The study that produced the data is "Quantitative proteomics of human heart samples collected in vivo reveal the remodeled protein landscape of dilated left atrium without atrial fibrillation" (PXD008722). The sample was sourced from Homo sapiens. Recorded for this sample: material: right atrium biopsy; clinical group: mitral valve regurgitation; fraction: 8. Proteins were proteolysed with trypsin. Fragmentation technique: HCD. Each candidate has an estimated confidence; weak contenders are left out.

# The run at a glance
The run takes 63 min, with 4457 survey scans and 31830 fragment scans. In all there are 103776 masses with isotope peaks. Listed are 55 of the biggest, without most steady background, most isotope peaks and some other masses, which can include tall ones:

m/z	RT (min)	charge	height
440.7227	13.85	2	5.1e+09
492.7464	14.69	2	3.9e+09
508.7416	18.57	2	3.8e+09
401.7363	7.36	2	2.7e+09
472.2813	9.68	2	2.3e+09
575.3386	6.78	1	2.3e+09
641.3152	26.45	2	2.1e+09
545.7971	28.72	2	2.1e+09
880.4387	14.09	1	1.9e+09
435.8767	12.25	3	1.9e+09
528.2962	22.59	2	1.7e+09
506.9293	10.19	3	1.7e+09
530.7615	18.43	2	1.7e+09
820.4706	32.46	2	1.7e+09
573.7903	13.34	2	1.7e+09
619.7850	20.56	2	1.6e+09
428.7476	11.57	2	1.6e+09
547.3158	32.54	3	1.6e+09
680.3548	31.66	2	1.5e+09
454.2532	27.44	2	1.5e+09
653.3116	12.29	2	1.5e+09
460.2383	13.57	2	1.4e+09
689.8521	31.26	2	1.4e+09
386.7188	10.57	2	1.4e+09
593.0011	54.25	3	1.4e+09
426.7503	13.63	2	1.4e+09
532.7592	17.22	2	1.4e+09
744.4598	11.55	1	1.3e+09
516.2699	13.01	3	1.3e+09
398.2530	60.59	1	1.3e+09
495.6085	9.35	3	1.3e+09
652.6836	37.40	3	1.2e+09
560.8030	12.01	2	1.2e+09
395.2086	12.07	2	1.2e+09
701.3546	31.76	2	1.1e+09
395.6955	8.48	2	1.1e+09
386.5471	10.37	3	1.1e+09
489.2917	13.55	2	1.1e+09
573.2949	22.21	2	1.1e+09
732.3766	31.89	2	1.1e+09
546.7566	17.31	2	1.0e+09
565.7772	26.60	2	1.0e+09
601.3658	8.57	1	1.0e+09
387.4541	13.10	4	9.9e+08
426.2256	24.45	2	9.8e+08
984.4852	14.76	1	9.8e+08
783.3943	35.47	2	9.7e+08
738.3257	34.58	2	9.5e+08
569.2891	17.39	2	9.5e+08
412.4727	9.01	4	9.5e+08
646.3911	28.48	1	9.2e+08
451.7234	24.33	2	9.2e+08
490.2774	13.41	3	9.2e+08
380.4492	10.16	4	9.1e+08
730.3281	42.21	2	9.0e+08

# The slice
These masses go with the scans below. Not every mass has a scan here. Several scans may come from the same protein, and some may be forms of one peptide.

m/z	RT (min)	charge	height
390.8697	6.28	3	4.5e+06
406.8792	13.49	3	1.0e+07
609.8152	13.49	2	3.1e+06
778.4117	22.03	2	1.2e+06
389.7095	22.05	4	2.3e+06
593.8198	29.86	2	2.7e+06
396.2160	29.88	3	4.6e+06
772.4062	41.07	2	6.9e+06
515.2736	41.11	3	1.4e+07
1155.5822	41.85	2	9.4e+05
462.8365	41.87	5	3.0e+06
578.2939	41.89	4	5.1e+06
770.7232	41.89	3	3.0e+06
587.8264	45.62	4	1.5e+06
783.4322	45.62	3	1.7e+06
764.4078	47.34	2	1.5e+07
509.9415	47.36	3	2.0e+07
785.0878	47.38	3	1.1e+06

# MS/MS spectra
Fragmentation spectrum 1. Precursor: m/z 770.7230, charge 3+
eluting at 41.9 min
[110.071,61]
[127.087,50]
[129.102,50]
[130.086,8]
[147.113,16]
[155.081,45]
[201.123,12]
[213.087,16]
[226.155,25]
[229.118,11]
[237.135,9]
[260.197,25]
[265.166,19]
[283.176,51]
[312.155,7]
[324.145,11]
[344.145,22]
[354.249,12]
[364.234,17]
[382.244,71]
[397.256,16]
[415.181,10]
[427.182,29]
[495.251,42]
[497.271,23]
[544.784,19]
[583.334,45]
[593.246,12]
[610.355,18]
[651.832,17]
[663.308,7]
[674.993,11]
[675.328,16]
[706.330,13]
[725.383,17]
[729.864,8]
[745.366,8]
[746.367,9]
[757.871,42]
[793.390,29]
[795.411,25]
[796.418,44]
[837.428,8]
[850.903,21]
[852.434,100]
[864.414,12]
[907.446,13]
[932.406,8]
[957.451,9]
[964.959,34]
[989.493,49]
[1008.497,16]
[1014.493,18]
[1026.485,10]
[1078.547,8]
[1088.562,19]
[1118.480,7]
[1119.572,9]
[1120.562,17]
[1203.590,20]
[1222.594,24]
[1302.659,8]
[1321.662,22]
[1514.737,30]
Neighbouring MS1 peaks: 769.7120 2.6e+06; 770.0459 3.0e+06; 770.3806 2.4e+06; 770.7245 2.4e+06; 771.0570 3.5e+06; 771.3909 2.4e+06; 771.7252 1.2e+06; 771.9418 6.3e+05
Match: GPKVDIDAPDVDVHGPDWHLK (high, 99%)
From: Neuroblast differentiation-associated protein AHNAK (AHNAK, Q09666)
Annotated peaks: 852.43 y7, 382.24 b4, 110.07 Imm-H, 283.18 b3, 129.10 y1-H2O, 127.09 a2, 989.49 y8, 155.08 b2, 583.33 y4, 796.42 b8, 495.25 y8(2+), 757.87 y13(2+), 964.96 y17(2+), 1514.74 y13, 793.39 y14(2+), 427.18 PDVD internal, 226.16 PK internal, 795.41 y6, 260.20 y2, 1222.59 b12, 497.27 b5, 344.15 DID internal, 1321.66 b13, 850.90 y15(2+), 1203.59 y10, 265.17 b3-H2O, 1088.56 y9, 544.78 y9(2+), 610.36 b6, 1014.49 y18(2+), 725.38 b7, 364.23 b4-H2O, 651.83 y11(2+), 397.26 y3, 147.11 y1, 213.09 PD internal, 1008.50 b10, 907.45 y16(2+), 354.25 a4, 201.12 DI-CO internal, 864.41 b17(2+), 229.12 DI internal, 324.15 WH internal, 415.18 DIDA internal, 237.14 VH internal, 957.45 b18(2+), 729.86 b14(2+), 1302.66 y11, 1078.55 y19(2+), 130.09 y1-NH3, 663.31 PDVDVH internal, 312.16 PDV internal

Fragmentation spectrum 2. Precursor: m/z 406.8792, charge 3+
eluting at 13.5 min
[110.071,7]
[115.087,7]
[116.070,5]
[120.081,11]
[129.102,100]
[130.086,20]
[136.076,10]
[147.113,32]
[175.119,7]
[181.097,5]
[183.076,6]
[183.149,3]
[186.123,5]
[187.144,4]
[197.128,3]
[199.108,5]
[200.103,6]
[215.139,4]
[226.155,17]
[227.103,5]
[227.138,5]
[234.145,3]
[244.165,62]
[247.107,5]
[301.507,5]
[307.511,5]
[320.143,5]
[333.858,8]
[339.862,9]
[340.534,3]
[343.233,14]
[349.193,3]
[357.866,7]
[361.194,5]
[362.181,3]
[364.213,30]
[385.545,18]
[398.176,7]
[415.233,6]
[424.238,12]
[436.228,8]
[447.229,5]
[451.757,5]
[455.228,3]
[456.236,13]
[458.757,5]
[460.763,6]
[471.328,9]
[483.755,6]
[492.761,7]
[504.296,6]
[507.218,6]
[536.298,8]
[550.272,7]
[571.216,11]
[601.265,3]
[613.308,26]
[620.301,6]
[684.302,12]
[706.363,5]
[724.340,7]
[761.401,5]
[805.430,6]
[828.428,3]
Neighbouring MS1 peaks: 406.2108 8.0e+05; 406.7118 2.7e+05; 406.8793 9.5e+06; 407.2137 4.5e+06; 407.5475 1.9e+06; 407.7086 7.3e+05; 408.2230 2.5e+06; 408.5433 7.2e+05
Match: M(ox)PEM(ox)NIKVPK (high, 99%)
From: Neuroblast differentiation-associated protein AHNAK (AHNAK, Q09666)
Annotated peaks: 129.10 y1-H2O, 244.17 y2, 147.11 y1, 130.09 y1-NH3, 385.55 precursor-CH4SO(3+), 226.16 y2-H2O, 343.23 y3, 684.30 b6-CH4SO, 571.22 b5-CH4SO, 471.33 y4, 536.30 y9(2+), 357.87 y9(3+), 504.30 y9-CH4SO(2+), 227.14 y2-NH3, 181.10 b2-CH4SO, 601.27 PEM(ox)NI internal

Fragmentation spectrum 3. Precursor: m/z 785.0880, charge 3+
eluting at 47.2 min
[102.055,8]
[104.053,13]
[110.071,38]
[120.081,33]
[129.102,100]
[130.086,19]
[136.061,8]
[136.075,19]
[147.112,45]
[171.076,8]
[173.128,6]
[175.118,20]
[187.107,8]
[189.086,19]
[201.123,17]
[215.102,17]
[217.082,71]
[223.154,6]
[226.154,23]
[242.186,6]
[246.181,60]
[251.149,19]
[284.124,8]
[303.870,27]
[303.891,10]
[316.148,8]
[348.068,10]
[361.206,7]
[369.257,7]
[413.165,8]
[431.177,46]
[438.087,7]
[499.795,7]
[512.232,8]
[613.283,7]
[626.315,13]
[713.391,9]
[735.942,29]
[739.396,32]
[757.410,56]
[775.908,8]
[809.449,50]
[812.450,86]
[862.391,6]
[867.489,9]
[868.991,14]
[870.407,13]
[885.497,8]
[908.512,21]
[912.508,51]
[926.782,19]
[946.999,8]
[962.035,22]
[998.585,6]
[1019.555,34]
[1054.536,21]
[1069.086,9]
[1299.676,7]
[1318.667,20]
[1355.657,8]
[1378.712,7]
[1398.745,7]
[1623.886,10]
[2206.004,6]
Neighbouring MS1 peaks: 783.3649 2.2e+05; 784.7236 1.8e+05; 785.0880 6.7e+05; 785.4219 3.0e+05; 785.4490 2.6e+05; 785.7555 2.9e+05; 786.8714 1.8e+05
Match: TDVDVSLPKVEGDLKGPEIDVK (high, 99%)
From: Neuroblast differentiation-associated protein AHNAK (AHNAK, Q09666)
Annotated peaks: 129.10 y1-H2O, 812.45 y15(2+), 217.08 b2, 246.18 y2, 757.41 y7, 912.51 y17(2+), 431.18 b4, 147.11 y1, 1019.56 y19(2+), 739.40 y7-H2O, 226.15 PK internal, 962.04 y18(2+), 1054.54 b20(2+), 130.09 y1-NH3, 189.09 a2, 201.12 SL internal, 215.10 DV internal, 868.99 y16(2+), 626.32 PKVEGD internal, 1623.89 y15, 867.49 y8-H2O, 1069.09 y20(2+), 102.06 Imm-E, 512.23 b5-H2O, 284.12 GPE internal, 187.11 VS internal, 316.15 b3, 885.50 y8, 1355.66 b13, 413.17 b4-H2O, 499.80 y9(2+), 1398.75 y13, 361.21 y3, 1299.68 y12, 173.13 SL-CO internal, 998.59 y9, 242.19 LK internal

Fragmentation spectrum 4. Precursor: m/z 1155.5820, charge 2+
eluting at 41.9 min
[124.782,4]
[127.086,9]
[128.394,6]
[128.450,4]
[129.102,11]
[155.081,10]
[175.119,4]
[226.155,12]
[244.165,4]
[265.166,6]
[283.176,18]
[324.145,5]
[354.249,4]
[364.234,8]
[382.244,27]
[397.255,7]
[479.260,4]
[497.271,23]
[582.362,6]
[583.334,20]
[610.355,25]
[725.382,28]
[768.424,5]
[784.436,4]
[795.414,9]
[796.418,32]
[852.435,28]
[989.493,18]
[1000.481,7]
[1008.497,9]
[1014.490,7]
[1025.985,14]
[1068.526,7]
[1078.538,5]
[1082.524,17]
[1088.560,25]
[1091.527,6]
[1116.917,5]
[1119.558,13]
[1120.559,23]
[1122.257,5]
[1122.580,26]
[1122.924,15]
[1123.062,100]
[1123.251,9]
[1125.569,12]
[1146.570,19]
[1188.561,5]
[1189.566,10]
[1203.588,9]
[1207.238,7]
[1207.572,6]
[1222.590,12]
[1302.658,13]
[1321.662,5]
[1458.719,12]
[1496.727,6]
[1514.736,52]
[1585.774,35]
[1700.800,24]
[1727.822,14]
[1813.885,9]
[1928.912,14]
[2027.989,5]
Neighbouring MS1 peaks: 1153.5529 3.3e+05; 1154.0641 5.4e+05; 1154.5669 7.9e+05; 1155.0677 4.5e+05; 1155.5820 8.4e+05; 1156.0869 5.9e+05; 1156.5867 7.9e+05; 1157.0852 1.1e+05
Same neutral mass as scan 1, in a different charge state and at about the same time. The peaks in common include that scan's y7, y8, y9, y10, y11, y13, y18(2+) and y19(2+).
Match: GPKVDIDAPDVDVHGPDWHLK (high, 99%)
From: Neuroblast differentiation-associated protein AHNAK (AHNAK, Q09666)
Annotated peaks: 1514.74 y13, 1585.77 y14, 796.42 b8, 852.44 y7, 725.38 b7, 382.24 b4, 1088.56 y9, 610.36 b6, 1700.80 y15, 497.27 b5, 583.33 y4, 1146.57 precursor-H2O(2+), 989.49 y8, 283.18 b3, 1082.52 b20(2+), 1928.91 y17, 1025.99 b19(2+), 1727.82 b17, 1302.66 y11, 1458.72 b14, 1222.59 b12, 226.16 PK internal, 129.10 y1-H2O, 155.08 b2, 127.09 a2, 1813.89 y16, 795.41 y6, 1203.59 y10, 1008.50 b10, 364.23 b4-H2O, 1014.49 y18(2+), 397.26 y3, 265.17 b3-H2O, 582.36 a6, 1496.73 y13-H2O, 2027.99 y18, 1321.66 b13, 1078.54 y19(2+), 768.42 a8, 324.15 WH internal, 479.26 b5-H2O, 354.25 a4

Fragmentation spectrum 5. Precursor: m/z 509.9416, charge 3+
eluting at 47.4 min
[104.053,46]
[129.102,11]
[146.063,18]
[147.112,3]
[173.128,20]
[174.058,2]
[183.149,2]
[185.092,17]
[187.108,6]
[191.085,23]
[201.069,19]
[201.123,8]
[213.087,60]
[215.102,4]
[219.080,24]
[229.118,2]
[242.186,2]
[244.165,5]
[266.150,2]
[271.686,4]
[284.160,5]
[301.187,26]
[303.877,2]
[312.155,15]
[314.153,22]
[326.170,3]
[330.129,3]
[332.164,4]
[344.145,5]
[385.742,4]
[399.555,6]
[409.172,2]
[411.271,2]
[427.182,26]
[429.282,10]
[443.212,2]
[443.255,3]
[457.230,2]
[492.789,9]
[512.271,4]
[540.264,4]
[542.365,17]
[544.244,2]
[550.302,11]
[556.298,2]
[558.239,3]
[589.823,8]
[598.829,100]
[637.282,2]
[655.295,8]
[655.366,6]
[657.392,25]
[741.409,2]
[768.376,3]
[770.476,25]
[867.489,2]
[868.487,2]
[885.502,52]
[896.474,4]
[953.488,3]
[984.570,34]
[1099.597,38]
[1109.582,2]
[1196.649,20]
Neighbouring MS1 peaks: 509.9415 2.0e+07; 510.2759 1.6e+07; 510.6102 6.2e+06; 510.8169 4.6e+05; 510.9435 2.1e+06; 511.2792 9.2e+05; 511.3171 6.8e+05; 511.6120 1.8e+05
Match: MSLPDVDLDLKGPK (high, 99%)
From: Neuroblast differentiation-associated protein AHNAK (AHNAK, Q09666)
Annotated peaks: 598.83 y11(2+), 213.09 PD internal, 885.50 y8, 104.05 Imm-M, 1099.60 y10, 984.57 y9, 427.18 PDVD internal, 301.19 y3, 657.39 y6, 770.48 y7, 219.08 b2, 191.09 a2, 314.15 b3-H2O, 173.13 SL-CO internal, 1196.65 y11, 201.07 b2-H2O, 185.09 PD-CO internal, 542.37 y5, 312.16 PDV internal, 129.10 y1-H2O, 550.30 y10(2+), 429.28 y4, 492.79 y9(2+), 589.82 y11-H2O(2+), 655.30 PDVDLD internal, 201.12 SL internal, 655.37 y12(2+), 187.11 DV-CO internal, 399.56 y11(3+), 344.15 DLD internal, 244.17 y2, 284.16 y3-NH3, 540.26 PDVDL internal, 385.74 y7(2+), 271.69 y5(2+), 215.10 DV internal, 332.16 b3, 326.17 LPD internal, 443.26 y8(2+), 330.13 DVD internal, 147.11 y1, 443.21 DVDL internal, 242.19 LK internal, 411.27 y4-H2O, 457.23 DLDL internal, 229.12 DL internal, 867.49 y8-H2O, 544.24 b5

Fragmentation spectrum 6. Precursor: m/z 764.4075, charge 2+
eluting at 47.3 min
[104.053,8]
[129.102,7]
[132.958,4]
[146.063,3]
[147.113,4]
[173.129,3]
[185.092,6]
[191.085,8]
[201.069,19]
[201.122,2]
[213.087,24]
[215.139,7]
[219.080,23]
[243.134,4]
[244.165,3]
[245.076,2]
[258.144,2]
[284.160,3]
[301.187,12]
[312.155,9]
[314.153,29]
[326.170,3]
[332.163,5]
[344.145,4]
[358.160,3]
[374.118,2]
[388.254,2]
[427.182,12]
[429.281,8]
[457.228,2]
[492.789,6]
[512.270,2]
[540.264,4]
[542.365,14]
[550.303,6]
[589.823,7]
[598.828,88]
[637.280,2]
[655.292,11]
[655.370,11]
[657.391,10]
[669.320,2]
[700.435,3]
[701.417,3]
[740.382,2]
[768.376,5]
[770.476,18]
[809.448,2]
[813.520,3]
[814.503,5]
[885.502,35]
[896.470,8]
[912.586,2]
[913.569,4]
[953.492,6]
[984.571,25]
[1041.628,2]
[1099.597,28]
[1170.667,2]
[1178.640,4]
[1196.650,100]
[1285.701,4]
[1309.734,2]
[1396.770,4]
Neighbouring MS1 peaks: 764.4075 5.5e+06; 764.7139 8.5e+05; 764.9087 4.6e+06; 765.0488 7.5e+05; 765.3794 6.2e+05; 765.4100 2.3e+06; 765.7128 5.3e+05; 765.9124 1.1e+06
The same neutral mass as scan 5, in a different charge state and at about the same time. The peaks in common include that scan's y8, y9, y9(2+), y10, y10(2+), y11, y11(2+) and y12(2+).
Match: MSLPDVDLDLKGPK (high, 99%)
From: Neuroblast differentiation-associated protein AHNAK (AHNAK, Q09666)
Annotated peaks: 1196.65 y11, 598.83 y11(2+), 885.50 y8, 314.15 b3-H2O, 1099.60 y10, 984.57 y9, 213.09 PD internal, 219.08 b2, 201.07 b2-H2O, 770.48 y7, 542.37 y5, 427.18 PDVD internal, 301.19 y3, 655.29 PDVDLD internal, 655.37 y12(2+), 657.39 y6, 312.16 PDV internal, 191.09 a2, 104.05 Imm-M, 429.28 y4, 589.82 y11-H2O(2+), 129.10 y1-H2O, 550.30 y10(2+), 185.09 PD-CO internal, 492.79 y9(2+), 332.16 b3, 147.11 y1, 1178.64 y11-H2O, 540.26 PDVDL internal, 1396.77 y13, 344.15 DLD internal, 244.17 y2, 284.16 y3-NH3, 326.17 LPD internal, 173.13 SL-CO internal, 201.12 SL internal, 1309.73 y12, 457.23 DLDL internal

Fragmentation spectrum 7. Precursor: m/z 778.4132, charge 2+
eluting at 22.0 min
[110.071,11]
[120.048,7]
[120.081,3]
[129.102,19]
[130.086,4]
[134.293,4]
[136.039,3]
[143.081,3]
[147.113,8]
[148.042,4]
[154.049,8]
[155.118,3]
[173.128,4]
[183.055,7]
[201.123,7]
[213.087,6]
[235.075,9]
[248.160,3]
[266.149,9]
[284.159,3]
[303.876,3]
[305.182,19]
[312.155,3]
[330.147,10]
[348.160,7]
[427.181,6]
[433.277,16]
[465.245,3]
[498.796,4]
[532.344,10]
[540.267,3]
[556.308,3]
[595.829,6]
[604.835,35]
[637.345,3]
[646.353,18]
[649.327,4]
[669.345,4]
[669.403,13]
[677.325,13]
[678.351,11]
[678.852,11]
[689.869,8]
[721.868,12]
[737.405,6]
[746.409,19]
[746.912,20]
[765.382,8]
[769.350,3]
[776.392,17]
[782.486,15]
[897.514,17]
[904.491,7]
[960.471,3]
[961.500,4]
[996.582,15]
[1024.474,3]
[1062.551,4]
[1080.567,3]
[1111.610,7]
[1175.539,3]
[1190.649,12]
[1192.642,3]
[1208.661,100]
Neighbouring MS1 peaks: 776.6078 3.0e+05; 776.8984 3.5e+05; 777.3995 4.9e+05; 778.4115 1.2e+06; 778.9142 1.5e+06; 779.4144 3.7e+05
Match: ISM(ox)PDVDLHVKGTK (high, 99%)
From: Neuroblast differentiation-associated protein AHNAK (AHNAK, Q09666)
Annotated peaks: 1208.66 y11, 604.84 y11(2+), 746.91 precursor-CH4SO(2+) iso1, 746.41 precursor-CH4SO(2+), 305.18 y3, 129.10 y1-H2O, 646.35 y12-CH4SO(2+), 897.51 y8, 433.28 y4, 782.49 y7, 996.58 y9, 669.40 y6, 677.33 PDVDLH internal, 721.87 y13(2+), 1190.65 y11-H2O, 110.07 Imm-H, 678.85 y12(2+) iso1, 678.35 y12(2+), 330.15 b3-H2O, 532.34 y5, 235.08 SM(ox) internal, 689.87 y13-CH4SO(2+), 147.11 y1, 201.12 b2, 348.16 b3, 1111.61 y10, 595.83 y11-H2O(2+), 427.18 PDVD internal, 213.09 PD internal, 498.80 y9(2+), 130.09 y1-NH3, 173.13 a2, 669.35 y12-H2O(2+), 312.16 PDV internal, 960.47 b9-CH4SO, 540.27 PDVDL internal, 556.31 y10(2+), 1024.47 b9, 465.25 VDLH internal, 248.16 y2, 284.16 b3-CH4SO

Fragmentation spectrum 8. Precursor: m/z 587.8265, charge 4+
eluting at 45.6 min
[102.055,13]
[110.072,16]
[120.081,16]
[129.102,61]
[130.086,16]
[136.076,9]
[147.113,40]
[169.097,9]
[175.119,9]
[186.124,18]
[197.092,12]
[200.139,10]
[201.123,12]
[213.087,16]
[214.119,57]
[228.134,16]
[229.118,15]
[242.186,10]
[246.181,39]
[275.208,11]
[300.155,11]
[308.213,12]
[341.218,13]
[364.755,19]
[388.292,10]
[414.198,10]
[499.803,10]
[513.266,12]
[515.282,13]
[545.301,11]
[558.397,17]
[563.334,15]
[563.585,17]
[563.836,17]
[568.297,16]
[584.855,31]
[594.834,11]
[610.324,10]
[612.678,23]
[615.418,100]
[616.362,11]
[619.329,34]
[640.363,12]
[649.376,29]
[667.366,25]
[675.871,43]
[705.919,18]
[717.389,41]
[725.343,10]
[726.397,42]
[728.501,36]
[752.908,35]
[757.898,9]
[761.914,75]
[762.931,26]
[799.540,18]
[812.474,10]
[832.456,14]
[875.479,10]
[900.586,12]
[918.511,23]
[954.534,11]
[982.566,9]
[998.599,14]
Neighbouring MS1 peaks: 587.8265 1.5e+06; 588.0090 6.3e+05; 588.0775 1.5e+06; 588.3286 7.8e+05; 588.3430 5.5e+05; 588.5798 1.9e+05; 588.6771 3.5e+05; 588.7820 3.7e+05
Match: VNVEAPDVNLEGLGGKLKGPDVK (high, 99%)
From: Neuroblast differentiation-associated protein AHNAK (AHNAK, Q09666)
Annotated peaks: 129.10 y1-H2O, 214.12 b2, 147.11 y1, 246.18 y2, 584.86 y12(2+), 649.38 y13(2+), 918.51 y18(2+), 612.68 y18(3+), 186.12 a2, 705.92 y14(2+), 228.13 GLG internal, 130.09 y1-NH3, 998.60 y10, 515.28 y5, 102.06 Imm-E, 513.27 b5, 197.09 b2-NH3, 300.16 VEA internal, 812.47 y16(2+), 499.80 y10(2+), 414.20 NVEA internal, 610.32 b6, 725.34 b7

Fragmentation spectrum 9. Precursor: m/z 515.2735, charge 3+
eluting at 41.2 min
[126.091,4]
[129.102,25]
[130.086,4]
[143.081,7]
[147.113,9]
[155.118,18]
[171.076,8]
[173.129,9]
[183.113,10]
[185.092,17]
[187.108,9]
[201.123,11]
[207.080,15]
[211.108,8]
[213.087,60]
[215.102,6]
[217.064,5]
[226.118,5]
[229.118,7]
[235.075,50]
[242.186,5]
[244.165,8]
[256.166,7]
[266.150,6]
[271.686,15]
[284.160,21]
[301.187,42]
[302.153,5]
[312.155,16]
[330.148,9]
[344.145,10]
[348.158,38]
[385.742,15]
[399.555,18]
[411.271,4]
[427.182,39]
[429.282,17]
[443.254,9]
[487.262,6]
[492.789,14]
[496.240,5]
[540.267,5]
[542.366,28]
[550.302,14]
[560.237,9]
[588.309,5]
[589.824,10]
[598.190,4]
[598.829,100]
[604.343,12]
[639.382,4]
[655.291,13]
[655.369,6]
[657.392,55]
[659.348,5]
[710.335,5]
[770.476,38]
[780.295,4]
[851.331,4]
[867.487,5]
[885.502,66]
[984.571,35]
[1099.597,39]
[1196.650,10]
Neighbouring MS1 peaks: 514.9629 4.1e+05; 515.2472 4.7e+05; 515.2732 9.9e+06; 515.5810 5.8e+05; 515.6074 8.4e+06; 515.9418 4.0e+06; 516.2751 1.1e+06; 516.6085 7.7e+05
Against scan 5, this peptide measures about 16.00 Da heavier. Recurring here: that scan's y9, y9(2+), y10, y10(2+), y11, y11(2+), y11(3+) and y12(2+). Shifted by that mass: scan 5's b2 to 235.08, b3 to 348.16, b5 to 560.24.
Match: M(ox)SLPDVDLDLKGPK (high, 99%)
From: Neuroblast differentiation-associated protein AHNAK (AHNAK, Q09666)
Annotated peaks: 598.83 y11(2+), 885.50 y8, 213.09 PD internal, 657.39 y6, 235.08 b2, 301.19 y3, 427.18 PDVD internal, 1099.60 y10, 770.48 y7, 348.16 b3, 984.57 y9, 542.37 y5, 129.10 y1-H2O, 284.16 y3-NH3, 399.56 y11(3+), 185.09 PD-CO internal, 429.28 y4, 312.16 PDV internal, 207.08 a2, 271.69 y5(2+), 385.74 y7(2+), 492.79 y9(2+), 550.30 y10(2+), 655.29 PDVDLD internal, 201.12 SL internal, 183.11 SL-H2O internal, 1196.65 y11, 344.15 DLD internal, 589.82 y11-H2O(2+), 443.25 y8(2+), 330.15 b3-H2O, 147.11 y1, 560.24 b5, 173.13 SL-CO internal, 187.11 DV-CO internal, 244.17 y2, 171.08 b2-CH4SO, 229.12 DL internal, 215.10 DV internal, 655.37 y12(2+), 710.34 b7-CH4SO, 217.06 b2-H2O, 540.27 PDVDL internal, 867.49 y8-H2O, 496.24 b5-CH4SO, 242.19 LK internal, 130.09 y1-NH3, 411.27 y4-H2O, 639.38 y6-H2O

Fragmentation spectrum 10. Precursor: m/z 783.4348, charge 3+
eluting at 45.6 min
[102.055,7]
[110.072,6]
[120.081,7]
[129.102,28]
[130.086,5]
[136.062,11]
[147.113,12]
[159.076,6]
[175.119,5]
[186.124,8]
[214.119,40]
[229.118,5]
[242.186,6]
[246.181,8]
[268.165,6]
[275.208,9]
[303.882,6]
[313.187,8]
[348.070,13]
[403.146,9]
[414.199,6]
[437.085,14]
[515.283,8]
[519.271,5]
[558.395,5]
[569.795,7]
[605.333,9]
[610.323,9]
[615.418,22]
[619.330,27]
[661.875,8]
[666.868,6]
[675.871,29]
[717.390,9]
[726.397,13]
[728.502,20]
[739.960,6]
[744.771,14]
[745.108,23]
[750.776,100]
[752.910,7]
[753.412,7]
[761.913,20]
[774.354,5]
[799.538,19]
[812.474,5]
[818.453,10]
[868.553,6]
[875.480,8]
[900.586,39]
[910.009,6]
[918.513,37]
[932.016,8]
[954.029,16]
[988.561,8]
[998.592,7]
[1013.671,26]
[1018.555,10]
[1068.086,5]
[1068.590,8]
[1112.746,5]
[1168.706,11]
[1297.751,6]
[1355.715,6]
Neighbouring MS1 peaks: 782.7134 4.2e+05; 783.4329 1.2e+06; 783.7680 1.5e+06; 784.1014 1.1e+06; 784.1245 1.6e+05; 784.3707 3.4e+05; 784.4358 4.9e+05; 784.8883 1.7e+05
The same neutral mass as scan 8, at another charge and at about the same time. Shared peaks include scan 8's b2, b6, y1, y2, y5, y10, y16(2+) and y18(2+).
Match: VNVEAPDVNLEGLGGKLKGPDVK (high, 99%)
From: Neuroblast differentiation-associated protein AHNAK (AHNAK, Q09666)
Annotated peaks: 214.12 b2, 918.51 y18(2+), 129.10 y1-H2O, 954.03 y19(2+), 147.11 y1, 1168.71 y12, 1018.56 y20(2+), 610.32 b6, 246.18 y2, 1068.59 y21(2+) iso1, 186.12 a2, 313.19 b3, 515.28 y5, 998.59 y10, 102.06 Imm-E, 414.20 NVEA internal, 1297.75 y13, 910.01 y18-NH3(2+), 1068.09 y21(2+), 812.47 y16(2+), 130.09 y1-NH3

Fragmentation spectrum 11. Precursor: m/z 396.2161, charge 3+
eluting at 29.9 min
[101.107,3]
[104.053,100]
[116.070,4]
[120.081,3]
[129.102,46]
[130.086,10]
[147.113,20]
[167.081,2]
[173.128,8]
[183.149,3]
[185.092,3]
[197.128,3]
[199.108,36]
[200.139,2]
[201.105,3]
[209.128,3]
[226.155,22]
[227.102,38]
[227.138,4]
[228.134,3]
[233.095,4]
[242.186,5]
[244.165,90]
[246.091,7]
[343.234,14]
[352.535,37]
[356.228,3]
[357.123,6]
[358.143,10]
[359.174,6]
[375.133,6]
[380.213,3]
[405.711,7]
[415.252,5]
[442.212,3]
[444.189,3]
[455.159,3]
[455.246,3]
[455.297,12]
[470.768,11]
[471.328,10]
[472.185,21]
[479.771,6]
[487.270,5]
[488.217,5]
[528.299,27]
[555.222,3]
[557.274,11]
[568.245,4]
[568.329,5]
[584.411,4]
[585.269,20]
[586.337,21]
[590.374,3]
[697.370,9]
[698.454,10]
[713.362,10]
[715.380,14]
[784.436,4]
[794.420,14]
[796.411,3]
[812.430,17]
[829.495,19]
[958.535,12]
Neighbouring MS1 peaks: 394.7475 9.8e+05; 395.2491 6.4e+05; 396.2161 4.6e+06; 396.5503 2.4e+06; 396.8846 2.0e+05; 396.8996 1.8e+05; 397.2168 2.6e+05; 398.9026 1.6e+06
Relative to scan 2, this peptide measures about 31.99 Da lighter. Shared peaks include that scan's y1, y2, y3 and y4.
Match: MPEMNIKVPK (high, 99%)
From: Neuroblast differentiation-associated protein AHNAK (AHNAK, Q09666)
Annotated peaks: 104.05 Imm-M, 244.17 y2, 129.10 y1-H2O, 227.10 PE internal, 352.54 y9(3+), 199.11 PE-CO internal, 528.30 y9(2+), 226.16 y2-H2O, 472.19 PEMN internal, 147.11 y1, 585.27 PEMNI internal, 829.50 y7, 343.23 y3, 455.30 NIKV internal, 958.54 y8, 470.77 y8-H2O(2+), 358.14 b3, 713.36 PEMNIK internal, 698.45 y6, 471.33 y4, 130.09 y1-NH3, 246.09 MN internal, 479.77 y8(2+), 359.17 MNI internal, 375.13 EMN internal, 357.12 EMN-H2O internal, 488.22 EMNI internal, 487.27 MNIK internal, 415.25 y7(2+), 242.19 IK internal, 584.41 y5, 227.14 y2-NH3, 101.11 Imm-K, 356.23 NIK internal, 228.13 NI internal, 201.11 a2, 197.13 VP internal, 200.14 NI-CO internal

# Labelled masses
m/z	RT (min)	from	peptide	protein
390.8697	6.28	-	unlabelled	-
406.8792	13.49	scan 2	M(ox)PEM(ox)NIKVPK	AHNAK
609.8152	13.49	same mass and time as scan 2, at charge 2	M(ox)PEM(ox)NIKVPK	AHNAK
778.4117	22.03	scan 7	ISM(ox)PDVDLHVKGTK	AHNAK
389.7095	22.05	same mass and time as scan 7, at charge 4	ISM(ox)PDVDLHVKGTK	AHNAK
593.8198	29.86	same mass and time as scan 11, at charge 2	MPEMNIKVPK	AHNAK
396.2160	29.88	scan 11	MPEMNIKVPK	AHNAK
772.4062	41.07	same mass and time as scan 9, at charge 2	M(ox)SLPDVDLDLKGPK	AHNAK
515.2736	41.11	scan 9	M(ox)SLPDVDLDLKGPK	AHNAK
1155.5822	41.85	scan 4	GPKVDIDAPDVDVHGPDWHLK	AHNAK
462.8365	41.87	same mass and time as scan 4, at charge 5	GPKVDIDAPDVDVHGPDWHLK	AHNAK
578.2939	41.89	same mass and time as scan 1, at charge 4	GPKVDIDAPDVDVHGPDWHLK	AHNAK
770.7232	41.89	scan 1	GPKVDIDAPDVDVHGPDWHLK	AHNAK
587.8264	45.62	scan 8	VNVEAPDVNLEGLGGKLKGPDVK	AHNAK
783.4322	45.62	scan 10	VNVEAPDVNLEGLGGKLKGPDVK	AHNAK
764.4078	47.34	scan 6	MSLPDVDLDLKGPK	AHNAK
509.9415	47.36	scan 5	MSLPDVDLDLKGPK	AHNAK
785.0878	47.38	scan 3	TDVDVSLPKVEGDLKGPEIDVK	AHNAK

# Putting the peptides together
- Scans 1, 2, 3, 4, 5, 6, 7, 8, 9, 10 and 11: 6 peptides of Neuroblast differentiation-associated protein AHNAK (AHNAK, Q09666). These scans cover residues 664-686, 697-710, 728-748, 808-817, 1067-1080 and 1595-1616 of its 5890 residues.